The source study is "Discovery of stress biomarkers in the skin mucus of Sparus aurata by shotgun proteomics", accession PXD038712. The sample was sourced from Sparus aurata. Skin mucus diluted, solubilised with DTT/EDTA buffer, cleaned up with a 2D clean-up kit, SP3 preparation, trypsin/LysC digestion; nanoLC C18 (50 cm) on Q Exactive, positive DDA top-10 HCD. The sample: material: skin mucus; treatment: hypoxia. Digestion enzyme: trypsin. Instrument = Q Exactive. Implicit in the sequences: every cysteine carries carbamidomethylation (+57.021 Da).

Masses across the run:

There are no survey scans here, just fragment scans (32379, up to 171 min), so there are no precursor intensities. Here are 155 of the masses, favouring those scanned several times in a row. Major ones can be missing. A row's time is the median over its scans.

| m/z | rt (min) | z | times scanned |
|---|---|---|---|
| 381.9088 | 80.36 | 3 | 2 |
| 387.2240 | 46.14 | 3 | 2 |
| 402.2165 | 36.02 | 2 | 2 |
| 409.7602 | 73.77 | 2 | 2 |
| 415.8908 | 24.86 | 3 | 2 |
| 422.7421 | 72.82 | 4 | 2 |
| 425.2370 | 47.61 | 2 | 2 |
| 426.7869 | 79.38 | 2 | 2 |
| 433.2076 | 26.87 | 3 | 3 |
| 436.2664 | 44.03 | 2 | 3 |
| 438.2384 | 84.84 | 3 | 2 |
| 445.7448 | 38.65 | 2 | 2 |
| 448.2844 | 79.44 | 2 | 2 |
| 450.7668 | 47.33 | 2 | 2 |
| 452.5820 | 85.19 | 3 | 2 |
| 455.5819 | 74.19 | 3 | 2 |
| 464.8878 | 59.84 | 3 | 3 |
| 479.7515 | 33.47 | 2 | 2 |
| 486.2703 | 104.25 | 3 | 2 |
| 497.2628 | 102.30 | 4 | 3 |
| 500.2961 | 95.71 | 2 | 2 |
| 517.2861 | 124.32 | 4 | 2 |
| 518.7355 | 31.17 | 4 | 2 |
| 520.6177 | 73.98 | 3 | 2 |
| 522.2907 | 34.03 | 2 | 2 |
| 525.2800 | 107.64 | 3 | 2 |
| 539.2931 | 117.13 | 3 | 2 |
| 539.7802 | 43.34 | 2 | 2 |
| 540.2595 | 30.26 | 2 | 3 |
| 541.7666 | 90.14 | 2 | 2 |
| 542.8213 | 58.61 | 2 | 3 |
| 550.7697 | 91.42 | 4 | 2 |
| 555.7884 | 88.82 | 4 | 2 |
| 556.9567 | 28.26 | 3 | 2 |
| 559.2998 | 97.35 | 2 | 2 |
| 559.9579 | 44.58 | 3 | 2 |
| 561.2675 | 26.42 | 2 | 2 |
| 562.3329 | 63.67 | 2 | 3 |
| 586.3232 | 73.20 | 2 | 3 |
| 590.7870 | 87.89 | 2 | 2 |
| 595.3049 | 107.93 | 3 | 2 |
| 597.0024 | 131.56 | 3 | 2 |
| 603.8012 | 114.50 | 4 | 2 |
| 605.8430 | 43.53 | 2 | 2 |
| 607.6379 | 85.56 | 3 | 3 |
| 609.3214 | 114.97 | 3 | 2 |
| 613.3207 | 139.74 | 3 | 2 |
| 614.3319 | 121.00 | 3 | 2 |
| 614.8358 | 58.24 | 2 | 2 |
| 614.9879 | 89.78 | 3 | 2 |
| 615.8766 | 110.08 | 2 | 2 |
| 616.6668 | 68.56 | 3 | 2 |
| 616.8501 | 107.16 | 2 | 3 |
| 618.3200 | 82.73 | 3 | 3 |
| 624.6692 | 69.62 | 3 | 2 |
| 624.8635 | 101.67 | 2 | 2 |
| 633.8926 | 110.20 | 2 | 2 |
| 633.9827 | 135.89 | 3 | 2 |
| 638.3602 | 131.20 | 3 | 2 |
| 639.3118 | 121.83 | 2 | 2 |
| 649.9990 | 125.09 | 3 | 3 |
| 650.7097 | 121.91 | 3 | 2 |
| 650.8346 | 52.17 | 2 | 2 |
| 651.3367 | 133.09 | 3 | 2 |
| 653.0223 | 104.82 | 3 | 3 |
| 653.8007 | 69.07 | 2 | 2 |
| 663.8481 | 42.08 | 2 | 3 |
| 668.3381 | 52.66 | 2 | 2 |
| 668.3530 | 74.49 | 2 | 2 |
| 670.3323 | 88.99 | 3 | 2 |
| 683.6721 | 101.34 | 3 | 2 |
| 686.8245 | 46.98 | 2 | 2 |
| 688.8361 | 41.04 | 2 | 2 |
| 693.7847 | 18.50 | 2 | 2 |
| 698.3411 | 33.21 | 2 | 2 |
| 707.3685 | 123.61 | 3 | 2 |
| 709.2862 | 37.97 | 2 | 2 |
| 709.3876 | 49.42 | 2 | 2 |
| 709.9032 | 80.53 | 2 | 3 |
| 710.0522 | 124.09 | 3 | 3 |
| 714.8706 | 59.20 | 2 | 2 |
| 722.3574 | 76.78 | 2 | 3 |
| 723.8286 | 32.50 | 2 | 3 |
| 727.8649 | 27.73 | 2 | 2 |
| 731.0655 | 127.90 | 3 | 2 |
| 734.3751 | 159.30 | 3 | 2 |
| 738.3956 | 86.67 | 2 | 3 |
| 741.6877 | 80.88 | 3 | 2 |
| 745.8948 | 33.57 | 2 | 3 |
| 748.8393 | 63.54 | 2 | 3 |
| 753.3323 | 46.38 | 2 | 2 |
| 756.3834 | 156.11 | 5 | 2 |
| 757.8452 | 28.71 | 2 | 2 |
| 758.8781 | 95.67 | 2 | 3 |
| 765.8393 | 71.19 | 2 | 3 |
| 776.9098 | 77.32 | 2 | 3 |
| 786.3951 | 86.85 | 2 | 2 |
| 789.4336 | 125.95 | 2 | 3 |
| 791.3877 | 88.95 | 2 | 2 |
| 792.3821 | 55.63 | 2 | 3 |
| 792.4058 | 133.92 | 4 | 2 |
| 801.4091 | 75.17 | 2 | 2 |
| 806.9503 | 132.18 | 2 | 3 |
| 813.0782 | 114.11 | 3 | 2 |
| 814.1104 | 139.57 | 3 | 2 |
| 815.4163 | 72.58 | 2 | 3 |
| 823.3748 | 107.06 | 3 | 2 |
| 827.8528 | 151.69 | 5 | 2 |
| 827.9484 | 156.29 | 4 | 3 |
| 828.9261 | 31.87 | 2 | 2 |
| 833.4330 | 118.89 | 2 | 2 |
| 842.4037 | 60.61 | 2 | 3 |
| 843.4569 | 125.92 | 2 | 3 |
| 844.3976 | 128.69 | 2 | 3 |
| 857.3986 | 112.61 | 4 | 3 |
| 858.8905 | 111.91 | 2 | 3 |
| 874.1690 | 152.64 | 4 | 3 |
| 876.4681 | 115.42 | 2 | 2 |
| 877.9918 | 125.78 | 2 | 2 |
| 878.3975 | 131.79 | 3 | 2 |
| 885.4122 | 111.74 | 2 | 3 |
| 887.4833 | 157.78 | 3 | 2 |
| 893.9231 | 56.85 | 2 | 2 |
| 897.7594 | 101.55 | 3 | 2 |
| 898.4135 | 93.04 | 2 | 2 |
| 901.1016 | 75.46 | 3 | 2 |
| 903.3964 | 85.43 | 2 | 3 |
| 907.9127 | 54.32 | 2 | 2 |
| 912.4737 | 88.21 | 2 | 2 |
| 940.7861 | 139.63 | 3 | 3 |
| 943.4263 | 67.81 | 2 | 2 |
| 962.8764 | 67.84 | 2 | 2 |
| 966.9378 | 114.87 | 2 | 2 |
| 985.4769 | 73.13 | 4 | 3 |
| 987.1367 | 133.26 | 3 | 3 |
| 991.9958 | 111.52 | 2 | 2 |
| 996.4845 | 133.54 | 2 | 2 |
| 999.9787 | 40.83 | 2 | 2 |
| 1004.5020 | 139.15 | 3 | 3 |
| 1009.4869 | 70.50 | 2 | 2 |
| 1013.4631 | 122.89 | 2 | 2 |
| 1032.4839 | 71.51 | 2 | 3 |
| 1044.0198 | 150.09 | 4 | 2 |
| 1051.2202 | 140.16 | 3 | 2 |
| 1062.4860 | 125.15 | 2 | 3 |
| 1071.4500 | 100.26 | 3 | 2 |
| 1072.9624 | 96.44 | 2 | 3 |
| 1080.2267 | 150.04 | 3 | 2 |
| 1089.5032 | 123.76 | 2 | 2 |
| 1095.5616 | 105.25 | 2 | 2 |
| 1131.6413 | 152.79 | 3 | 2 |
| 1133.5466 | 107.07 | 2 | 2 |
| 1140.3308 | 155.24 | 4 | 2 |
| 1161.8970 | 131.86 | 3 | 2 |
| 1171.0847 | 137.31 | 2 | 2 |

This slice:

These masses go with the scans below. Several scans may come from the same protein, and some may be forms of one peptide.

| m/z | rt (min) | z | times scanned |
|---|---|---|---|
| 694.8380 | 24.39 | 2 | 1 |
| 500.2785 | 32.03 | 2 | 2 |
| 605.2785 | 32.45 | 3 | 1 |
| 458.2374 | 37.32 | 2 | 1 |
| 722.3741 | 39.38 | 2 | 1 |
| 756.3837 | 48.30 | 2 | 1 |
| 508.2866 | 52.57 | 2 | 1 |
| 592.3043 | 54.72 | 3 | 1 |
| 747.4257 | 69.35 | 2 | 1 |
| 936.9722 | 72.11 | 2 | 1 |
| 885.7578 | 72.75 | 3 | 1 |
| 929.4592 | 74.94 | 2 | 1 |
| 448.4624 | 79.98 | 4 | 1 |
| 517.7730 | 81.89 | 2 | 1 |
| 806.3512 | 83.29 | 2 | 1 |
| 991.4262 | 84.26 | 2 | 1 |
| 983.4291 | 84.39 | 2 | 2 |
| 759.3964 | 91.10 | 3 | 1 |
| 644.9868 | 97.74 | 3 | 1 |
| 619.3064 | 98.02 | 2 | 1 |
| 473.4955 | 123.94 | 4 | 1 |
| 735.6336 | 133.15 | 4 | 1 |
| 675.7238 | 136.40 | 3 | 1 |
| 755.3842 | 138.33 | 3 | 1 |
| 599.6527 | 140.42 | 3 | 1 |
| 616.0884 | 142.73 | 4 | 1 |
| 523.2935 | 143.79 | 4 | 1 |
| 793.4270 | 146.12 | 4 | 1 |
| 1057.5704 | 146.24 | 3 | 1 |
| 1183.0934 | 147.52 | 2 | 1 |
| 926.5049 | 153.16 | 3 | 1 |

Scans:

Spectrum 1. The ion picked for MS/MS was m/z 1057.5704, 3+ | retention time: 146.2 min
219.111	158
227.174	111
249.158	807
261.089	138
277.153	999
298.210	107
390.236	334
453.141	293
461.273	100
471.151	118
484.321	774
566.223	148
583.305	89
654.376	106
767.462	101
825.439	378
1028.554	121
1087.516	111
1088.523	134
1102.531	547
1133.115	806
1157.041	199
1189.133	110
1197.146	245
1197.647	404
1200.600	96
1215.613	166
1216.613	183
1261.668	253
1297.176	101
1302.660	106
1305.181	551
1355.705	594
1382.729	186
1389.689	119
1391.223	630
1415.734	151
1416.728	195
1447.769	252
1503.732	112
Candidate: YLIATSEQPIAAFLRDEWLKPEDLPVR
Chance of being right: 90%
Also possible: none
From: Serine--tRNA ligase, cytoplasmic (SARS1, A0A671UBC4)
Identified fragments: 484.321: y4 | 825.439: y7 | 1133.115: y19²⁺ | 1197.146: y20²⁺ | 1261.668: y21²⁺ | 1305.181: y22²⁺ | 1355.705: y23²⁺ | 1391.223: y24²⁺ | 1447.769: y25²⁺ | 277.153: b2 | 390.236: b3 | 461.273: b4 | 249.158: a2 | 219.111: int AF | 227.174: int LI | 298.210: int LIA | 1197.647: y20²⁺ M+1

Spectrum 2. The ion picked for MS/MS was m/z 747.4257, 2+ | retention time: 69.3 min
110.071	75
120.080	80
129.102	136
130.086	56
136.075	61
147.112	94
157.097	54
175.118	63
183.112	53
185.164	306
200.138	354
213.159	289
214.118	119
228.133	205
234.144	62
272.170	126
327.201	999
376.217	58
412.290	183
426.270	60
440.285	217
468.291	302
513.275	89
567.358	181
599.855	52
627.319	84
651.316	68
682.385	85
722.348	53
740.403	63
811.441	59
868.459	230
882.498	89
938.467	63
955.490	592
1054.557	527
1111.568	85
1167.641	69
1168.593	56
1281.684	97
Candidate: IVNIVSGALNHAASK
Chance of being right: 99%
Also possible: none
From: Serine--tRNA ligase, cytoplasmic (SARS1, A0A671UBC4)
Identified fragments: 147.112: y1 | 234.144: y2 | 376.217: y4 | 513.275: y5 | 627.319: y6 | 740.403: y7 | 811.441: y8 | 868.459: y9 | 955.490: y10 | 1054.557: y11 | 1167.641: y12 | 1281.684: y13 | 213.159: b2 | 327.201: b3 | 440.285: b4 | 129.102: y1-H2O | 130.086: y1-NH3 | 938.467: y10-NH3 | 185.164: a2 | 412.290: a4 | 200.138: int NI-CO | 228.133: int NI | 426.270: int VNIV | 110.071: imm H
Likely co-fragmented peptide: VGGGGGGGDSLDVPVPR (2+), giving 157.097: b2 | 175.118: y1 | 214.118: b3 | 272.170: y2 | 468.291: y4 | 567.358: y5 | 682.385: y6 | 882.498: y8 | 1111.568: y11 | 1168.593: y12

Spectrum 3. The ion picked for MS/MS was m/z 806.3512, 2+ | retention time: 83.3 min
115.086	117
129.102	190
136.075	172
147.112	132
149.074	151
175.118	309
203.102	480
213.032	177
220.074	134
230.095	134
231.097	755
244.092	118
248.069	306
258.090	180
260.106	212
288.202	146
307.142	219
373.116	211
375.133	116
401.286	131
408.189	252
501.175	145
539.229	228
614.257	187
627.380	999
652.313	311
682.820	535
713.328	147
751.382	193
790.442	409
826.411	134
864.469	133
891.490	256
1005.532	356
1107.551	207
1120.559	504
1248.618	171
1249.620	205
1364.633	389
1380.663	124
Candidate: SCPCDQLVLMTCK
Chance of being right: 99%
Also possible: none
From: US22 family protein (LOC115579149, A0A671UJX4)
Identified fragments: 147.112: y1 | 307.142: y2 | 408.189: y3 | 539.229: y4 | 652.313: y5 | 751.382: y6 | 864.469: y7 | 1107.551: y9 | 1364.633: y11 | 682.820: y11²⁺ | 248.069: b2 | 129.102: y1-H2O | 220.074: a2 | 373.116: int PCD | 501.175: int PCDQ | 614.257: int PCDQL | 713.328: int PCDQLV
Likely co-fragmented peptide: TEMQDNTYPEILR (2+), giving 175.118: y1 | 231.097: b2 | 288.202: y2 | 401.286: y3 | 627.380: y5 | 790.442: y6 | 891.490: y7 | 1005.532: y8 | 1120.559: y9 | 1248.618: y10

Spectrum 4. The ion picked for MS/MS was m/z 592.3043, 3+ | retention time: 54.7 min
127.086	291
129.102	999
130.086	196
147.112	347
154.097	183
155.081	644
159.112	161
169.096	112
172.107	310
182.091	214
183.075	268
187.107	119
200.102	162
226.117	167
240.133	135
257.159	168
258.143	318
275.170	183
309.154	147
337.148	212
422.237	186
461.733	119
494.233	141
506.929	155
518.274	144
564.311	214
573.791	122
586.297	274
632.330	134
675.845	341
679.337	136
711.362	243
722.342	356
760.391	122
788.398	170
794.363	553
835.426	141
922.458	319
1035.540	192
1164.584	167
Candidate: QAGPASVELKDDAAFQK
Chance of being right: 99%
Also possible: none
From: Protein disulfide-isomerase (PDIA3, A0A671XUZ4)
Identified fragments: 147.112: y1 | 275.170: y2 | 422.237: y3 | 564.311: y5 | 679.337: y6 | 794.363: y7 | 922.458: y8 | 461.733: y8²⁺ | 1035.540: y9 | 518.274: y9²⁺ | 1164.584: y10 | 632.330: y11²⁺ | 675.845: y12²⁺ | 711.362: y13²⁺ | 506.929: y14³⁺ | 788.398: y15²⁺ | 200.102: b2 | 129.102: y1-H2O | 130.086: y1-NH3 | 257.159: y2-H2O | 258.143: y2-NH3 | 573.791: y10-H2O²⁺ | 182.091: b2-H2O | 183.075: b2-NH3 | 337.148: b4-NH3 | 494.233: b6-H2O | 722.342: b8-H2O | 835.426: b9-H2O | 172.107: a2 | 586.297: p-H2O³⁺ | 127.086: int GP-CO | 155.081: int GP | 159.112: int SV-CO | 169.096: int PA | 187.107: int SV | 226.117: int AGP

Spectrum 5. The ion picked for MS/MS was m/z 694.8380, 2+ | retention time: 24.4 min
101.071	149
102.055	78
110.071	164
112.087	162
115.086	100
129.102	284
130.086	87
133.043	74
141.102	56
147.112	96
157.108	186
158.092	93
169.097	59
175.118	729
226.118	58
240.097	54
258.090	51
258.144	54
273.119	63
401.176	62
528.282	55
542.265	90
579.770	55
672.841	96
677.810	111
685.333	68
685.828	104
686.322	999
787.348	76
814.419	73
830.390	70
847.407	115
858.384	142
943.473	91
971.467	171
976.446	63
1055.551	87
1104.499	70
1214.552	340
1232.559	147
Candidate: RQQEMNALQDR
Chance of being right: 99%
Also possible: none
From: Ribosome binding protein 1a (RRBP1, A0A671YV38)
Identified fragments: 175.118: y1 | 847.407: y7 | 976.446: y8 | 1104.499: y9 | 1232.559: y10 | 542.265: b4 | 787.348: b6 | 858.384: b7 | 971.467: b8 | 1214.552: b10 | 157.108: y1-H2O | 158.092: y1-NH3 | 273.119: y2-NH3 | 401.176: y3-NH3 | 830.390: a7 | 943.473: a8 | 685.828: p-H2O²⁺ | 686.322: p-NH3²⁺ | 101.071: imm Q | 102.055: imm E | 112.087: imm R-NH3

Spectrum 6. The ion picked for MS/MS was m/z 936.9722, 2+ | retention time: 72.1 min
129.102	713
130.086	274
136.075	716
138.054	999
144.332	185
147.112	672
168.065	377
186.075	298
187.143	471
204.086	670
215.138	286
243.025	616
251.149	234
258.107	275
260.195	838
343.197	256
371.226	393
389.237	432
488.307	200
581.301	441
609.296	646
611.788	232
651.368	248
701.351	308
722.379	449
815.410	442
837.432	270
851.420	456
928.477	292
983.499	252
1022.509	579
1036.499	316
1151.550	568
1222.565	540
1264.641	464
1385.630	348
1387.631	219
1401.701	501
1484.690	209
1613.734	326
Candidate: TLQEHLEGQGEYVELK
Chance of being right: 99%
Also possible: none
From: Ribosome binding protein 1a (RRBP1, A0A671YV38)
Identified fragments: 147.112: y1 | 260.195: y2 | 389.237: y3 | 488.307: y4 | 651.368: y5 | 837.432: y7 | 1022.509: y9 | 1151.550: y10 | 1264.641: y11 | 1401.701: y12 | 701.351: y12²⁺ | 215.138: b2 | 343.197: b3 | 609.296: b5 | 722.379: b6 | 851.420: b7 | 1036.499: b9 | 1222.565: b11 | 611.788: b11²⁺ | 1385.630: b12 | 1484.690: b13 | 1613.734: b14 | 129.102: y1-H2O | 130.086: y1-NH3 | 371.226: y3-H2O | 187.143: a2 | 581.301: a5 | 251.149: int HL | 258.107: int QE | 136.075: imm Y

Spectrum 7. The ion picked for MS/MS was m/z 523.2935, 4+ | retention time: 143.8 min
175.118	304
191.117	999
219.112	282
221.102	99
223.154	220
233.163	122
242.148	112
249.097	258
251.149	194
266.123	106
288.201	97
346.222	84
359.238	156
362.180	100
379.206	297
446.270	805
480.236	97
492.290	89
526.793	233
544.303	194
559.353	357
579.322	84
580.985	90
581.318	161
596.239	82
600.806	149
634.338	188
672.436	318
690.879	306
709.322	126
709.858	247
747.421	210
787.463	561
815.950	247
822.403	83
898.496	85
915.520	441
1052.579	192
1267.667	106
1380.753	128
Candidate: AFLQHILSQHQDLLSAIR
Chance of being right: 99%
Also possible: none
From: ATP synthase subunit alpha (ATP5F1A, A0A671TPX6)
Identified fragments: 175.118: y1 | 288.201: y2 | 359.238: y3 | 446.270: y4 | 559.353: y5 | 672.436: y6 | 787.463: y7 | 915.520: y8 | 1052.579: y9 | 526.793: y9²⁺ | 1267.667: y11 | 634.338: y11²⁺ | 1380.753: y12 | 690.879: y12²⁺ | 747.421: y13²⁺ | 815.950: y14²⁺ | 544.303: y14³⁺ | 219.112: b2 | 709.858: b12²⁺ | 898.496: y8-NH3 | 191.117: a2 | 223.154: int HI-CO | 242.148: int LQ | 251.149: int HI | 266.123: int QH | 379.206: int LQH | 492.290: int LQHI

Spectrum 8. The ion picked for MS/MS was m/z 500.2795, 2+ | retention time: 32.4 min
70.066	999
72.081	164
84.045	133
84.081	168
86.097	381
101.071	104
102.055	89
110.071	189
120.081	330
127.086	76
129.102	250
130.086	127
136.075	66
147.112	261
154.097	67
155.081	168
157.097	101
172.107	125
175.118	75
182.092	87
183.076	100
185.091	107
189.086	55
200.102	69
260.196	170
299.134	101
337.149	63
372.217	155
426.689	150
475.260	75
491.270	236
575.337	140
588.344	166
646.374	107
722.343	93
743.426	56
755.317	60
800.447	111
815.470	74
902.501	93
Against scan 4, this peptide measures about 775.35 Da lighter. Recurring here: that scan's b2 and y1. Shifted by that mass: that scan's y9 to 260.196 (y2 here).
Candidate: QAGPASVELK
Chance of being right: 99%
Also possible: none
From: Protein disulfide-isomerase (PDIA3, A0A671XUZ4)
Identified fragments: 147.112: y1 | 260.196: y2 | 575.337: y5 | 646.374: y6 | 743.426: y7 | 372.217: y7²⁺ | 800.447: y8 | 200.102: b2 | 129.102: y1-H2O | 130.086: y1-NH3 | 182.092: b2-H2O | 183.076: b2-NH3 | 337.149: b4-NH3 | 722.343: b8-H2O | 101.071: a1 | 172.107: a2 | 491.270: p-H2O²⁺ | 127.086: int GP-CO | 155.081: int GP | 70.066: imm P | 72.081: imm V | 84.045: imm E-H2O | 84.081: imm K-NH3 | 86.097: imm L/I | 102.055: imm E

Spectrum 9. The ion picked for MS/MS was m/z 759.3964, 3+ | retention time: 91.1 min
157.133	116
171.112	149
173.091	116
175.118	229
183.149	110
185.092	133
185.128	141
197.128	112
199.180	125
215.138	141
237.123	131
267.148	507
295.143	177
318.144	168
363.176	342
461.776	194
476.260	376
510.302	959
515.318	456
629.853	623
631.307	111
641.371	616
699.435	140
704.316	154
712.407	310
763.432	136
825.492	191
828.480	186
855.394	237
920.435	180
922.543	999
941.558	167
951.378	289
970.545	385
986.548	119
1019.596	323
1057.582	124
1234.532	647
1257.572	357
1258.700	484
Candidate: GLLCGEKPSEDAPPLAPQQLR
Chance of being right: 90%
Also possible: none
From: Exonuclease 3'-5' domain containing 3 (exd3, A0A671WCT5)
Identified fragments: 175.118: y1 | 641.371: y5 | 712.407: y6 | 825.492: y7 | 922.543: y8 | 461.776: y8²⁺ | 1019.596: y9 | 510.302: y9²⁺ | 171.112: b2 | 1257.572: b12
Likely co-fragmented peptide: MKPGYLEALPGTLK (2+), giving 515.318: y5 | 699.435: y7 | 828.480: y8 | 941.558: y9 | 1258.700: y12

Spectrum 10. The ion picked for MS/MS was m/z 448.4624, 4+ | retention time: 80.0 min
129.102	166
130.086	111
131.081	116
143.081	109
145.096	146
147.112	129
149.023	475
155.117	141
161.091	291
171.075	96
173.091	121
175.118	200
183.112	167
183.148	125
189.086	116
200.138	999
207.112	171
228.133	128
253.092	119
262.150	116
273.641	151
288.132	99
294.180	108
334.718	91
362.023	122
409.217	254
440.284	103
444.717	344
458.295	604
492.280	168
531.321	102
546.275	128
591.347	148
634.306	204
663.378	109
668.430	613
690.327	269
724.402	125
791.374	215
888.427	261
Candidate: TSAFDHMLPTGSHFSR
Chance of being right: 99%
Also possible: none
From: Sulfurtransferase (TST, A0A671WJ80)
Identified fragments: 175.118: y1 | 262.150: y2 | 409.217: y3 | 546.275: y4 | 273.641: y4²⁺ | 690.327: y6 | 791.374: y7 | 888.427: y8 | 444.717: y8²⁺ | 189.086: b2 | 171.075: b2-H2O | 161.091: a2

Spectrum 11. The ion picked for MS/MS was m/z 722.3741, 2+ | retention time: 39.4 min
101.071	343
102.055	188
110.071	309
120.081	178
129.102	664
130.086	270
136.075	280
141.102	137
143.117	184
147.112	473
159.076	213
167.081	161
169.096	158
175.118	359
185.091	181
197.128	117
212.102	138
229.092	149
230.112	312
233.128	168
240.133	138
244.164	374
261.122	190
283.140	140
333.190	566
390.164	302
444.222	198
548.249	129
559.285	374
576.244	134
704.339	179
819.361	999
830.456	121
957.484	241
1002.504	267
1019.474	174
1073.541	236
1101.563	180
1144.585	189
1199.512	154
Candidate: TGAAAAGNGVVVEEAK
Chance of being right: 90%
Also possible: none
From: ATP-dependent RNA helicase DHX29 (DHX29, A0A671V593)
Identified fragments: 147.112: y1 | 830.456: y8 | 159.076: b2 | 230.112: b3 | 129.102: y1-H2O | 130.086: y1-NH3 | 212.102: b3-H2O | 283.140: b4-H2O | 102.055: imm E

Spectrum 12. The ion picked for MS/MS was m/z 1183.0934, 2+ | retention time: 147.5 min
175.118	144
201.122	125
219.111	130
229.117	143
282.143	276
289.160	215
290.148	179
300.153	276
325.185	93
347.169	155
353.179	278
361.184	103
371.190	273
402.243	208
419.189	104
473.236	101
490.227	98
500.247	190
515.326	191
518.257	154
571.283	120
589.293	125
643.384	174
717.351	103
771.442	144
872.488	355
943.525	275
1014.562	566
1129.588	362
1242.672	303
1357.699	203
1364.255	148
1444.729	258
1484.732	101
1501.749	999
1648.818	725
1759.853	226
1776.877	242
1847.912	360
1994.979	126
Candidate: EVAAFAQFGSDLDAATQQLLNR
Chance of being right: 99%
Also possible: none
From: ATP synthase subunit alpha (ATP5F1A, A0A671TPX6)
Identified fragments: 175.118: y1 | 289.160: y2 | 402.243: y3 | 515.326: y4 | 643.384: y5 | 771.442: y6 | 872.488: y7 | 943.525: y8 | 1014.562: y9 | 1129.588: y10 | 1242.672: y11 | 1357.699: y12 | 1444.729: y13 | 1501.749: y14 | 1648.818: y15 | 1776.877: y16 | 1847.912: y17 | 1994.979: y18 | 229.117: b2 | 300.153: b3 | 371.190: b4 | 518.257: b5 | 589.293: b6 | 717.351: b7 | 1484.732: y14-NH3 | 1759.853: y16-NH3 | 282.143: b3-H2O | 353.179: b4-H2O | 500.247: b5-H2O | 571.283: b6-H2O | 201.122: a2 | 219.111: int AF | 290.148: int AAF | 347.169: int FAQ | 361.184: int AAFA

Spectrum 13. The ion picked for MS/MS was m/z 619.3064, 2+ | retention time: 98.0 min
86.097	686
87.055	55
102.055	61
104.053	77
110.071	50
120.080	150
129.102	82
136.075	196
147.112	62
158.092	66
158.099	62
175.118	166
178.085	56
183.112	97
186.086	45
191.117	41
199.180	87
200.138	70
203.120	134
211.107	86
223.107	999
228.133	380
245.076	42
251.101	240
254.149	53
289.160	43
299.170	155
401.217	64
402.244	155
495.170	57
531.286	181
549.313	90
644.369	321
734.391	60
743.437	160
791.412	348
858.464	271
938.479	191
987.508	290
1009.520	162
Candidate: SYEDVLENIR
Chance of being right: 99%
Also possible: none
From: Sulfurtransferase (TST, A0A671WJ80)
Identified fragments: 175.118: y1 | 402.244: y3 | 531.286: y4 | 644.369: y5 | 743.437: y6 | 858.464: y7 | 987.508: y8 | 251.101: b2 | 495.170: b4 | 158.092: y1-NH3 | 223.107: a2 | 245.076: int ED | 86.097: imm L/I | 87.055: imm N | 102.055: imm E | 136.075: imm Y
Likely co-fragmented peptide: LNAFGNAFLNR (2+), giving 228.133: b2 | 289.160: y2 | 299.170: b3 | 549.313: y4 | 734.391: y6 | 791.412: y7 | 938.479: y8 | 1009.520: y9

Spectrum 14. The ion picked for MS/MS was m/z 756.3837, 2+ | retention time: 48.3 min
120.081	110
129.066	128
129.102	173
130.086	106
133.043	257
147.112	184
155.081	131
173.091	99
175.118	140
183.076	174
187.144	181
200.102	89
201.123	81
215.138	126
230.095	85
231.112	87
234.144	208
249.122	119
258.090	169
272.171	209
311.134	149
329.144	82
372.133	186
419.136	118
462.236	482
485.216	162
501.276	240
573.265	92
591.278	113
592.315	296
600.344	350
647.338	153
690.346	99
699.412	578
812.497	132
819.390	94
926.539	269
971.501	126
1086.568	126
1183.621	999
Candidate: EAQPCNIVVTQPR
Chance of being right: 99%
Also possible: none
From: ATP-dependent RNA helicase DHX29 (DHX29, A0A671V593)
Identified fragments: 175.118: y1 | 272.171: y2 | 501.276: y4 | 600.344: y5 | 699.412: y6 | 812.497: y7 | 926.539: y8 | 1086.568: y9 | 1183.621: y10 | 592.315: y10²⁺ | 329.144: b3 | 647.338: y11-H2O²⁺ | 183.076: b2-H2O | 311.134: b3-H2O | 173.091: a2 | 200.102: int AQ | 201.123: int VT | 230.095: int PC-CO | 258.090: int PC | 372.133: int PCN | 485.216: int PCNI | 133.043: imm C(cam)
Likely co-fragmented peptide: EFCQQEVEPMSK (2+), giving 147.112: y1 | 234.144: y2 | 462.236: y4 | 591.278: y5 | 690.346: y6 | 819.390: y7

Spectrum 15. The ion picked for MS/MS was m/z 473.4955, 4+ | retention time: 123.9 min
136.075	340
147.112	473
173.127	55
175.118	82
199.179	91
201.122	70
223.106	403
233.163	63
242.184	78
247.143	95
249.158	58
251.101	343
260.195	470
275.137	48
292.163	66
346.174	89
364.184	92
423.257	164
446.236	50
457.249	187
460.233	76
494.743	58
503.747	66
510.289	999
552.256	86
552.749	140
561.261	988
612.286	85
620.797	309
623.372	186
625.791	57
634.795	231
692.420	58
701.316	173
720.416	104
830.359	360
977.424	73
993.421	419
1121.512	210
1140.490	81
Candidate: KYEGGREVSDFISYLK
Chance of being right: 99%
Also possible: none
From: Protein disulfide-isomerase (PDIA3, A0A671XUZ4)
Identified fragments: 147.112: y1 | 260.195: y2 | 423.257: y3 | 510.289: y4 | 623.372: y5 | 292.163: b2 | 346.174: b6²⁺ | 460.233: b8²⁺ | 503.747: b9²⁺ | 1121.512: b10 | 561.261: b10²⁺ | 634.795: b11²⁺ | 242.184: y2-H2O | 275.137: b2-NH3 | 494.743: b9-H2O²⁺ | 552.256: b10-H2O²⁺ | 552.749: b10-NH3²⁺ | 625.791: b11-H2O²⁺ | 173.127: int IS-CO | 201.122: int IS | 223.106: int SY-CO | 251.101: int SY | 364.184: int ISY | 136.075: imm Y

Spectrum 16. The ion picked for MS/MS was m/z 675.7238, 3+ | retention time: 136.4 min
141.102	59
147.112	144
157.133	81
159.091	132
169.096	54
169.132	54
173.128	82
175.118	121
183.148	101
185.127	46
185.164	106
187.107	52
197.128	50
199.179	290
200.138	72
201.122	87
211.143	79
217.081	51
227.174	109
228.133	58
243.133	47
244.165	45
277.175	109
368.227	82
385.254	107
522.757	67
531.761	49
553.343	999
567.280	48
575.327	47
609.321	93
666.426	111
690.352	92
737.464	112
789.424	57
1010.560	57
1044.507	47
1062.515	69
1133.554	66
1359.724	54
Candidate: LIPLHNLDVGSEALPAPLR
Chance of being right: 90%
Also possible: none
From: SEC24 homolog D, COPII coat complex component (SEC24D, A0A671YUA6)
Identified fragments: 175.118: y1 | 385.254: y3 | 553.343: y5 | 277.175: y5²⁺ | 666.426: y6 | 737.464: y7 | 1010.560: y10 | 227.174: b2 | 1359.724: b13 | 368.227: y3-NH3 | 199.179: a2 | 141.102: int PA-CO | 157.133: int AL-CO | 169.096: int PA | 183.148: int IP-CO | 185.127: int AL | 200.138: int NL-CO | 211.143: int IP | 217.081: int SE | 228.133: int NL | 575.327: int PLHNL | 690.352: int PLHNLD

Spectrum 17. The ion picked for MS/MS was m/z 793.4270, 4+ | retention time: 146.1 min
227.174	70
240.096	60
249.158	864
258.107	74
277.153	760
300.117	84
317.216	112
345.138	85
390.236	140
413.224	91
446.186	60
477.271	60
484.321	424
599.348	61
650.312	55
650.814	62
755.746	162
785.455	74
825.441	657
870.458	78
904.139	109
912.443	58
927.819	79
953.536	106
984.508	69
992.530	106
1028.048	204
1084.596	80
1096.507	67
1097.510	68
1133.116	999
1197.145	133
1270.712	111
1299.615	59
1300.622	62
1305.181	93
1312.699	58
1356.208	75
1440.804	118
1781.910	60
Same neutral mass as scan 1, in a different charge state and at about the same time. Recurring here: that scan's b2, b3, y4, y7, y19²⁺, y20²⁺ and y22²⁺.
Candidate: YLIATSEQPIAAFLRDEWLKPEDLPVR
Chance of being right: 99%
Also possible: none
From: Serine--tRNA ligase, cytoplasmic (SARS1, A0A671UBC4)
Identified fragments: 484.321: y4 | 599.348: y5 | 825.441: y7 | 413.224: y7²⁺ | 953.536: y8 | 477.271: y8²⁺ | 992.530: y16²⁺ | 1028.048: y17²⁺ | 1084.596: y18²⁺ | 1133.116: y19²⁺ | 755.746: y19³⁺ | 1197.145: y20²⁺ | 1305.181: y22²⁺ | 870.458: y22³⁺ | 904.139: y23³⁺ | 927.819: y24³⁺ | 277.153: b2 | 390.236: b3 | 249.158: a2 | 227.174: int LI | 240.096: int EQ-H2O | 258.107: int EQ | 345.138: int SEQ | 446.186: int TSEQ

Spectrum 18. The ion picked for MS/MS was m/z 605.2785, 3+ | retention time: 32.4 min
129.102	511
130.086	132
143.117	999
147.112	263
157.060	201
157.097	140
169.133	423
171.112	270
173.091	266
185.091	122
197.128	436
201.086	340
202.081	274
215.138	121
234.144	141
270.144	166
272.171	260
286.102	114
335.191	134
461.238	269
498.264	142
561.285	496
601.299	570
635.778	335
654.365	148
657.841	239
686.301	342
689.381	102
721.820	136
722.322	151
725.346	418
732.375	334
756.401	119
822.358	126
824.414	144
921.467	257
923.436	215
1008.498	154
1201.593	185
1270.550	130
Candidate: GISNATGGCCFKPETSK
Chance of being right: 99%
Also possible: none
From: Uncharacterized LOC115589785 (LOC115589785, A0A671TPH1)
Identified fragments: 147.112: y1 | 234.144: y2 | 335.191: y3 | 561.285: y5 | 689.381: y6 | 1270.550: y11 | 635.778: y11²⁺ | 686.301: y12²⁺ | 721.820: y13²⁺ | 822.358: y15²⁺ | 171.112: b2 | 129.102: y1-H2O | 130.086: y1-NH3 | 143.117: a2 | 173.091: int AT | 202.081: int SN | 722.322: y13²⁺ M+1

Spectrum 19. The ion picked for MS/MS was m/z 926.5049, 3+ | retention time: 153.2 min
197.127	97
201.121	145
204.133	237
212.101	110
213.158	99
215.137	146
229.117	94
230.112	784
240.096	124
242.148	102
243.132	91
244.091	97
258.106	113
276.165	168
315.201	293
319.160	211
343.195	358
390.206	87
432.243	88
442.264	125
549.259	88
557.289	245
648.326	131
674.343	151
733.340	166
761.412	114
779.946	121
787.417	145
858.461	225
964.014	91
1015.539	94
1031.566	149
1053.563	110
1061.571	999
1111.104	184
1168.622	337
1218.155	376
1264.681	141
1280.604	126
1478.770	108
Candidate: TGAIVDVPVGEELLGRVVDALGNAIDGK
Chance of being right: 90%
Also possible: none
From: ATP synthase subunit alpha (ATP5F1A, A0A671TPX6)
Identified fragments: 204.133: y2 | 319.160: y3 | 432.243: y4 | 674.343: y7 | 858.461: y9 | 1061.571: y21²⁺ | 1111.104: y22²⁺ | 1168.622: y23²⁺ | 1218.155: y24²⁺ | 230.112: b3 | 343.195: b4 | 442.264: b5 | 557.289: b6 | 212.101: b3-H2O | 315.201: a4 | 197.127: int VP | 201.121: int ID-CO | 213.158: int IV | 215.137: int EL-CO | 229.117: int ID | 242.148: int GAI | 243.132: int EL

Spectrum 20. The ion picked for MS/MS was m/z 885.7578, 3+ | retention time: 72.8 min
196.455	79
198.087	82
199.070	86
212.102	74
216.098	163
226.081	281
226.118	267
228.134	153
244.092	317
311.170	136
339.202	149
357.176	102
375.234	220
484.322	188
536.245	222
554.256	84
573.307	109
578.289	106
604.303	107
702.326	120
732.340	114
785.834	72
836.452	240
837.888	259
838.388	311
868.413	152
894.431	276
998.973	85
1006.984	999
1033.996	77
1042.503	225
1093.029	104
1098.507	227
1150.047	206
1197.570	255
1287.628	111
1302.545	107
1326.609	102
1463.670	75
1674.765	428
Candidate: ENLNTAPQLPNHEVTETYGGDTVR
Chance of being right: 99%
Also possible: none
From: Uncharacterized LOC115589785 (LOC115589785, A0A671TPH1)
Identified fragments: 375.234: y3 | 604.303: y6 | 1098.507: y10 | 1197.570: y11 | 1326.609: y12 | 1463.670: y13 | 732.340: y13²⁺ | 1674.765: y15 | 837.888: y15²⁺ | 1006.984: y18²⁺ | 1042.503: y19²⁺ | 1093.029: y20²⁺ | 1150.047: y21²⁺ | 244.092: b2 | 357.176: b3 | 868.413: b8 | 894.431: b16²⁺ | 1033.996: y19-NH3²⁺ | 226.081: b2-H2O | 554.256: b5-H2O | 216.098: a2 | 212.102: int PN | 226.118: int PQ | 228.134: int NL | 339.202: int PQL | 838.388: y15²⁺ M+1

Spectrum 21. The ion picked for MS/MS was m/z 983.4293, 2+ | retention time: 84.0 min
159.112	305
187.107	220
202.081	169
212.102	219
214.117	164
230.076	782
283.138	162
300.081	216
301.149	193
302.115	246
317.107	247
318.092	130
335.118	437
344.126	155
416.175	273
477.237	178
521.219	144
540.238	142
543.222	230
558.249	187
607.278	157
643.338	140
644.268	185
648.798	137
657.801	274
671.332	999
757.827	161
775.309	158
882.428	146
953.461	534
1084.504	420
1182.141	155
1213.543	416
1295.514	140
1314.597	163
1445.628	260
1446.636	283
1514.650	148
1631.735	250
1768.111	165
Candidate: KQEGDLPNAMETMSVNDS
Chance of being right: 99%
Also possible: none
From: Serine--tRNA ligase, cytoplasmic (SARS1, A0A671UBC4)
Identified fragments: 335.118: y3 | 521.219: y5 | 1295.514: y12 | 558.249: b5 | 671.332: b6 | 882.428: b8 | 953.461: b9 | 477.237: b9²⁺ | 1084.504: b10 | 1213.543: b11 | 607.278: b11²⁺ | 1314.597: b12 | 657.801: b12²⁺ | 1445.628: b13 | 1631.735: b15 | 317.107: y3-H2O | 318.092: y3-NH3 | 416.175: y4-H2O | 540.238: b5-H2O | 648.798: b12-H2O²⁺ | 1514.650: b14-H2O | 757.827: b14-H2O²⁺ | 643.338: a6 | 159.112: int SV-CO | 187.107: int SV | 202.081: int ND-CO | 212.102: int PN | 214.117: int VN | 230.076: int ND | 283.138: int PNA | 301.149: int SVN | 543.222: int PNAME | 644.268: int PNAMET | 1446.636: b13 M+1

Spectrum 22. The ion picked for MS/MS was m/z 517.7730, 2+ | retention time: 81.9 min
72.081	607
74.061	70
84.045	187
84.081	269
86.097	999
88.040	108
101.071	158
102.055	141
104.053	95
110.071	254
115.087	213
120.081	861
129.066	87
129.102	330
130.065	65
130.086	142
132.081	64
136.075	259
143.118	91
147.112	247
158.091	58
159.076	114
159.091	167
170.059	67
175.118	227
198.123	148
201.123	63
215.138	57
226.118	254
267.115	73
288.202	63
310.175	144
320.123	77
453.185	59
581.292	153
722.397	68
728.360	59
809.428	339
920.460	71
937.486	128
Candidate: PQSFTWIR
Chance of being right: 99%
Also possible: none
From: Ig-like domain-containing protein (nectin4a, A0A671U6F7)
Identified fragments: 175.118: y1 | 288.202: y2 | 722.397: y5 | 809.428: y6 | 937.486: y7 | 226.118: b2 | 158.091: y1-NH3 | 920.460: y7-NH3 | 198.123: a2 | 74.061: imm T | 84.045: imm Q-NH3 | 86.097: imm L/I | 101.071: imm Q | 120.081: imm F | 159.091: imm W

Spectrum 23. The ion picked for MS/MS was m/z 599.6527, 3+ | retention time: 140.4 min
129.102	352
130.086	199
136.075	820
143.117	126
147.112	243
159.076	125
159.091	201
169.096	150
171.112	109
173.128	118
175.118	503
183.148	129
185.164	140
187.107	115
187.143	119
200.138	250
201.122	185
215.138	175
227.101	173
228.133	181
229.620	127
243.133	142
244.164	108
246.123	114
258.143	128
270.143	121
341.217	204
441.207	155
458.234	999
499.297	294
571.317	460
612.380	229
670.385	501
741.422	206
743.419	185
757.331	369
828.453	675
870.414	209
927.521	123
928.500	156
Candidate: LDQEAEALVSAVLPADR
Chance of being right: 99%
Also possible: none
From: Serine/threonine-protein phosphatase 2A activator (PTPA, A0A671VC13)
Identified fragments: 175.118: y1 | 458.234: y4 | 229.620: y4²⁺ | 571.317: y5 | 670.385: y6 | 741.422: y7 | 828.453: y8 | 927.521: y9 | 757.331: b7 | 870.414: b8 | 441.207: y4-NH3 | 201.122: a2 | 143.117: int AV-CO | 159.076: int SA | 169.096: int PA | 171.112: int AV | 187.107: int VS | 258.143: int VSA

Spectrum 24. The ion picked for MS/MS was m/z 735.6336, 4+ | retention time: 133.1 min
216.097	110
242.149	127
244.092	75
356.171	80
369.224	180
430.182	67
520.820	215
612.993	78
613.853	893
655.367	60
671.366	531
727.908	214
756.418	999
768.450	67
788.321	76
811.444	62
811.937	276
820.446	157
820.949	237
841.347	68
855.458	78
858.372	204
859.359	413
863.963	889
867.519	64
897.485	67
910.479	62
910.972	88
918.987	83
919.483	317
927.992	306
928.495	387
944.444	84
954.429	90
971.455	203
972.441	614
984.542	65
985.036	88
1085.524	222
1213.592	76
Candidate: FAHTN[Deamidated]SEALLQSQGIDGEGVVLFRPPR
Chance of being right: 90%
Also possible: none
From: Protein disulfide-isomerase (PDIA3, A0A671XUZ4)
Identified fragments: 369.224: y3 | 520.820: y9²⁺ | 613.853: y11²⁺ | 671.366: y12²⁺ | 727.908: y13²⁺ | 756.418: y14²⁺ | 820.446: y15²⁺ | 863.963: y16²⁺ | 927.992: y17²⁺ | 984.542: y18²⁺ | 356.171: b3 | 788.321: b7 | 859.359: b8 | 430.182: b8²⁺ | 972.441: b9 | 1085.524: b10 | 1213.592: b11 | 655.367: y5-NH3 | 768.450: y6-NH3 | 867.519: y7-NH3 | 811.444: y15-H2O²⁺ | 811.937: y15-NH3²⁺ | 855.458: y16-NH3²⁺ | 918.987: y17-H2O²⁺ | 919.483: y17-NH3²⁺ | 841.347: b8-H2O | 954.429: b9-H2O | 944.444: a9 | 216.097: int QS | 242.149: int LQ | 244.092: int GEG | 820.949: y15²⁺ M+1 | 928.495: y17²⁺ M+1 | 985.036: y18²⁺ M+1

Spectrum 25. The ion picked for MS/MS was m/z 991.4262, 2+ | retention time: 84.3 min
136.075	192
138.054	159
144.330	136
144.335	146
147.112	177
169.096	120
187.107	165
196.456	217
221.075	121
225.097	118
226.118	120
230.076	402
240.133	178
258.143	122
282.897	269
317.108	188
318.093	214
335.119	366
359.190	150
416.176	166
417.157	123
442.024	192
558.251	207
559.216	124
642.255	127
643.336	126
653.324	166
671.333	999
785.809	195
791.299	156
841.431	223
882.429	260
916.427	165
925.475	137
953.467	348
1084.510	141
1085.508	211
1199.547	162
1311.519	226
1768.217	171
Against scan 21, the neutral mass is about 15.99 Da heavier. The peaks in common include scan 21's b5, b6, b8, b9, b10 and y3. Shifted by that mass: that scan's y12 to 1311.519.
Candidate: KQEGDLPNAMETM[Oxidation]SVNDS
Chance of being right: 85%
Also possible: KQEGDLPNAM[Oxidation]ETMSVNDS, probability 5%
The fragments leave the site open.
From: Serine--tRNA ligase, cytoplasmic (SARS1, A0A671UBC4)
Identified fragments (best match): 221.075: y2 | 335.119: y3 | 1311.519: y12 | 558.251: b5 | 671.333: b6 | 882.429: b8 | 953.467: b9 | 1084.510: b10 | 317.108: y3-H2O | 318.093: y3-NH3 | 416.176: y4-H2O | 417.157: y4-NH3 | 240.133: b2-NH3 | 653.324: b6-H2O | 643.336: a6 | 925.475: a9 | 169.096: int SV-H2O | 187.107: int SV | 230.076: int ND

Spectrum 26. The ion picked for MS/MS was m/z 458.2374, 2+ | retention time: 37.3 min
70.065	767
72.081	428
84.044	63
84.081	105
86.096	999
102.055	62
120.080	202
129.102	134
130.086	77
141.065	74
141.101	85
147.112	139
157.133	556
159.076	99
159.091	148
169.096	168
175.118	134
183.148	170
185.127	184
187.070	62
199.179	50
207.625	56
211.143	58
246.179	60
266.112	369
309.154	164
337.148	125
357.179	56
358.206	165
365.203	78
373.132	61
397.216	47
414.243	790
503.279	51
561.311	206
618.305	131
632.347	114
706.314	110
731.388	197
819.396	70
Candidate: EGPAFPAAR
Chance of being right: 99%
Also possible: none
From: 6-phosphogluconolactonase (PGLS, A0A671XR35)
Identified fragments: 175.118: y1 | 414.243: y4 | 207.625: y4²⁺ | 561.311: y5 | 632.347: y6 | 365.203: y7²⁺ | 187.070: b2 | 397.216: y4-NH3 | 266.112: b3-H2O | 337.148: b4-H2O | 102.055: a1 | 159.076: a2 | 141.101: int PA-CO | 169.096: int PA | 70.065: imm P | 84.044: imm E-H2O | 120.080: imm F

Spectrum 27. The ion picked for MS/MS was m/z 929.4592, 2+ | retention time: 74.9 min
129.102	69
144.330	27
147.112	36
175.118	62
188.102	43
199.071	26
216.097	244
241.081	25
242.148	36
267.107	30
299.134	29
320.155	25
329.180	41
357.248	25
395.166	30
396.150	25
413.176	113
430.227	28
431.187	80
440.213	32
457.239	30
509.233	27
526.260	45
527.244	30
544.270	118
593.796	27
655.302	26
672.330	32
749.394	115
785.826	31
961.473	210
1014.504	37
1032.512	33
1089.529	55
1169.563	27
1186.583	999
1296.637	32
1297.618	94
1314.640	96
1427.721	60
Candidate: NTSQLQPGAPDTSCILR
Chance of being right: 98%
Also possible: none
From: a variant or close relative of Uncharacterized LOC115589785 (LOC115589785, A0A671TPH1)
Identified fragments: 175.118: y1 | 749.394: y6 | 961.473: y8 | 1032.512: y9 | 1089.529: y10 | 1186.583: y11 | 593.796: y11²⁺ | 1314.640: y12 | 1427.721: y13 | 216.097: b2 | 431.187: b4 | 544.270: b5 | 672.330: b6 | 1014.504: y9-H2O | 1169.563: y11-NH3 | 1296.637: y12-H2O | 199.071: b2-NH3 | 413.176: b4-H2O | 526.260: b5-H2O | 527.244: b5-NH3 | 655.302: b6-NH3 | 188.102: a2 | 242.148: int QL | 329.180: int SQL | 430.227: int TSQL | 457.239: int SQLQ

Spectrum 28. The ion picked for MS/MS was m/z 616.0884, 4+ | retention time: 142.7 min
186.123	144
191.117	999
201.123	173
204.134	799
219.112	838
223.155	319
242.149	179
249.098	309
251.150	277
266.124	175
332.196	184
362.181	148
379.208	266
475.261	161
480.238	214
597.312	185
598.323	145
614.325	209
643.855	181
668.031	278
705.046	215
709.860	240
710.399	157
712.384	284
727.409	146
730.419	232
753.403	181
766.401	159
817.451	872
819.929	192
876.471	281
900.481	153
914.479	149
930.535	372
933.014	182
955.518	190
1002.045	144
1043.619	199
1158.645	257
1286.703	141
Relative to scan 7, the neutral mass is about 371.18 Da heavier. Recurring here: scan 7's b2 and b12²⁺. Shifted by that mass: that scan's y3 to 730.419 (y7 here), y4 to 817.451 (y8 here), y5 to 930.535 (y9 here), y6 to 1043.619 (y10 here), y7 to 1158.645 (y11 here).
Candidate: AFLQHILSQHQDLLSAIRADGK
Chance of being right: 99%
Also possible: none
From: ATP synthase subunit alpha (ATP5F1A, A0A671TPX6)
Identified fragments: 204.134: y2 | 730.419: y7 | 817.451: y8 | 930.535: y9 | 1043.619: y10 | 1158.645: y11 | 1286.703: y12 | 643.855: y12²⁺ | 712.384: y13²⁺ | 475.261: y13³⁺ | 819.929: y15²⁺ | 876.471: y16²⁺ | 933.014: y17²⁺ | 668.031: y18³⁺ | 219.112: b2 | 332.196: b3 | 597.312: b5 | 710.399: b6 | 709.860: b12²⁺ | 766.401: b13²⁺ | 753.403: b20³⁺ | 186.123: y2-H2O | 191.117: a2 | 201.123: int LS | 223.155: int HI-CO | 242.149: int LQ | 251.150: int HI | 266.124: int QH | 379.208: int LQH

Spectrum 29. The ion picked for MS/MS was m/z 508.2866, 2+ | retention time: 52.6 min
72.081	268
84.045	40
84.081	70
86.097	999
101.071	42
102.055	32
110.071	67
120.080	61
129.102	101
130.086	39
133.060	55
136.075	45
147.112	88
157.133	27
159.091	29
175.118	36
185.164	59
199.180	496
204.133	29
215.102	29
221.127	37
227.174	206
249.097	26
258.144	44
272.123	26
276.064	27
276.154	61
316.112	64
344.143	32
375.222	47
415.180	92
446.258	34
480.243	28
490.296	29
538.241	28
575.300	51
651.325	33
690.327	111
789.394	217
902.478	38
Candidate: LLVDEAVEK
Chance of being right: 99%
Also possible: none
From: Serine--tRNA ligase, cytoplasmic (SARS1, A0A671UBC4)
Identified fragments: 147.112: y1 | 276.154: y2 | 375.222: y3 | 446.258: y4 | 575.300: y5 | 690.327: y6 | 789.394: y7 | 902.478: y8 | 227.174: b2 | 129.102: y1-H2O | 130.086: y1-NH3 | 258.144: y2-H2O | 199.180: a2 | 215.102: int VD | 316.112: int DEA | 344.143: int VDE | 415.180: int VDEA | 72.081: imm V | 84.045: imm E-H2O | 84.081: imm K-NH3 | 86.097: imm L/I | 102.055: imm E

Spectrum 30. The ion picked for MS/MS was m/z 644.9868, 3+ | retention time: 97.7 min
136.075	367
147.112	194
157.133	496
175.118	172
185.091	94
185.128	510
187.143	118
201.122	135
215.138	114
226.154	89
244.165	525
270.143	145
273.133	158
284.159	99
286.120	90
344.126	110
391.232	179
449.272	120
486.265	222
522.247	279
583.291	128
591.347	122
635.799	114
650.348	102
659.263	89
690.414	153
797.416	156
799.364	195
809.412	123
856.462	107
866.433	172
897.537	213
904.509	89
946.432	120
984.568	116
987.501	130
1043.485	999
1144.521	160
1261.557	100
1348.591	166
Candidate: ALVSTISSMPFSEAEAHR
Chance of being right: 90%
Also possible: none
From: Ribosome binding protein 1a (RRBP1, A0A671YV38)
Identified fragments: 175.118: y1 | 583.291: y5 | 799.364: y7 | 946.432: y8 | 1043.485: y9 | 522.247: y9²⁺ | 1261.557: y11 | 1348.591: y12 | 185.128: b2 | 157.133: a2 | 187.143: int TI-CO | 201.122: int IS | 215.138: int TI
Likely co-fragmented peptide: ERVTPPEGYDVVTVFPK (3+), giving 147.112: y1 | 244.165: y2 | 391.232: y3 | 486.265: b4 | 591.347: y5 | 690.414: y6 | 809.412: b7 | 866.433: b8 | 904.509: y8 | 1144.521: b10

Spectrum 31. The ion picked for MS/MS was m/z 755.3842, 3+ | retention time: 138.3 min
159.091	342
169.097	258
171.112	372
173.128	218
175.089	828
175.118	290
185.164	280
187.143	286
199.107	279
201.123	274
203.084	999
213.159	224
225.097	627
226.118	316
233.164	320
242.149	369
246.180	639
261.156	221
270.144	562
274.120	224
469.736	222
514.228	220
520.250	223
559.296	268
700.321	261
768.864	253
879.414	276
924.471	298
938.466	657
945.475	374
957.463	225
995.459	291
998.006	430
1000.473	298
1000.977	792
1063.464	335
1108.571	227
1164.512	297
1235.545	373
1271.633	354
Candidate: [Acetyl]-GAVFNLLEQHRLQEYYNK
Chance of being right: 60%
Also possible: another sequence or form, probability 40%
From: Uncharacterized LOC115589785 (LOC115589785, A0A671TPH1), if the peptide is right
Identified fragments: 261.156: y2 | 957.463: y7 | 924.471: y14²⁺ | 998.006: y15²⁺ | 270.144: b3 | 514.228: b5-NH3 | 242.149: a3
Likely co-fragmented peptide: AMAPTWEQLATSFEHSDDVK (3+), giving 203.084: b2 | 246.180: y2 | 274.120: b3 | 700.321: y6 | 1063.464: y9 | 1164.512: y10 | 1235.545: y11

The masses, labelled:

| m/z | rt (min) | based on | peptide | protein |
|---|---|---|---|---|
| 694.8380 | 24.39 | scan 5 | RQQEMNALQDR | RRBP1 |
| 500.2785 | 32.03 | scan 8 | QAGPASVELK | PDIA3 |
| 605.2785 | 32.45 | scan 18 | GISNATGGCCFKPETSK | Uncharacterized LOC115589785 (A0A671TPH1) |
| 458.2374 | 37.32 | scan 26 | EGPAFPAAR | PGLS |
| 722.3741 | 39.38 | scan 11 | TGAAAAGNGVVVEEAK | DHX29 |
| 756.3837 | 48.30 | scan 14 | EAQPCNIVVTQPR | DHX29 |
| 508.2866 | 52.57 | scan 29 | LLVDEAVEK | SARS1 |
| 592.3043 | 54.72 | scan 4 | QAGPASVELKDDAAFQK | PDIA3 |
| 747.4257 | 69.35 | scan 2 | IVNIVSGALNHAASK | SARS1 |
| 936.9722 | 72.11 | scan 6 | TLQEHLEGQGEYVELK | RRBP1 |
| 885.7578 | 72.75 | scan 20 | ENLNTAPQLPNHEVTETYGGDTVR | Uncharacterized LOC115589785 (A0A671TPH1) |
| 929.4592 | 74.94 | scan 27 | NTSQLQPGAPDTSCILR | a variant or close relative of Uncharacterized LOC115589785 (A0A671TPH1) |
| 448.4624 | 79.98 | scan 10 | TSAFDHMLPTGSHFSR | TST |
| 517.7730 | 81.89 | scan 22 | PQSFTWIR | nectin4a |
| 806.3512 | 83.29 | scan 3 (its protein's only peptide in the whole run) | SCPCDQLVLMTCK | US22 family protein (A0A671UJX4) (rests on one peptide) |
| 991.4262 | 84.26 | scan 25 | KQEGDLPNAMETM[Oxidation]SVNDS (site uncertain) | SARS1 |
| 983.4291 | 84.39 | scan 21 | KQEGDLPNAMETMSVNDS | SARS1 |
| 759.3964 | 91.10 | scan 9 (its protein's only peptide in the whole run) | GLLCGEKPSEDAPPLAPQQLR | exd3 (rests on one peptide) |
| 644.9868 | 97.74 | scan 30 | ALVSTISSMPFSEAEAHR | RRBP1 |
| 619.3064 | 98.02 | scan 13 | SYEDVLENIR | TST |
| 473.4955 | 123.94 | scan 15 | KYEGGREVSDFISYLK | PDIA3 |
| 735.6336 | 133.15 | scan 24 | FAHTN[Deamidated]SEALLQSQGIDGEGVVLFRPPR | PDIA3 |
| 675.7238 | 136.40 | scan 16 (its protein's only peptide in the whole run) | LIPLHNLDVGSEALPAPLR | SEC24D (rests on one peptide) |
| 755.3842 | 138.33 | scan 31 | [Acetyl]-GAVFNLLEQHRLQEYYNK (uncertain) | Uncharacterized LOC115589785 (A0A671TPH1), if the peptide is right |
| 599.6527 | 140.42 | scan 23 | LDQEAEALVSAVLPADR | PTPA |
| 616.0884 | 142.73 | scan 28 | AFLQHILSQHQDLLSAIRADGK | ATP5F1A |
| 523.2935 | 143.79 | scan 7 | AFLQHILSQHQDLLSAIR | ATP5F1A |
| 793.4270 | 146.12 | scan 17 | YLIATSEQPIAAFLRDEWLKPEDLPVR | SARS1 |
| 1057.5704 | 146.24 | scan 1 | YLIATSEQPIAAFLRDEWLKPEDLPVR | SARS1 |
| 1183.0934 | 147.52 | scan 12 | EVAAFAQFGSDLDAATQQLLNR | ATP5F1A |
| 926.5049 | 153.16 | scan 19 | TGAIVDVPVGEELLGRVVDALGNAIDGK | ATP5F1A |

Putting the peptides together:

- Scans 1, 2, 17, 21, 25 and 29: 4 peptides of Serine--tRNA ligase, cytoplasmic (SARS1, A0A671UBC4). These scans cover residues 150-158, 309-335, 403-417 and 536-553 of its 553 residues.
- Scans 4, 8, 15 and 24: 4 peptides of Protein disulfide-isomerase (PDIA3, A0A671XUZ4). These scans cover residues 124-140, 177-203 and 459-474 of its 504 residues.
- Scans 5, 6 and 30: 3 peptides of Ribosome binding protein 1a (RRBP1, A0A671YV38). These scans cover residues 317-334, 416-426 and 1072-1087 of its 1092 residues.
- Scans 7, 12, 19 and 28: 4 peptides of ATP synthase subunit alpha (ATP5F1A, A0A671TPX6). These scans cover residues 133-160, 441-462 and 509-530 of its 585 residues.
- Scans 10 and 13: 2 peptides of Sulfurtransferase (TST, A0A671WJ80). These scans cover residues 94-109 and 190-199 of its 322 residues.
- Scans 11 and 14: 2 peptides of ATP-dependent RNA helicase DHX29 (DHX29, A0A671V593). These scans cover residues 31-46 and 641-653 of its 1386 residues.
- Scans 18, 20 and 27: 3 peptides of Uncharacterized LOC115589785 (LOC115589785, A0A671TPH1) or of its close relatives. Scan 31 may belong here too.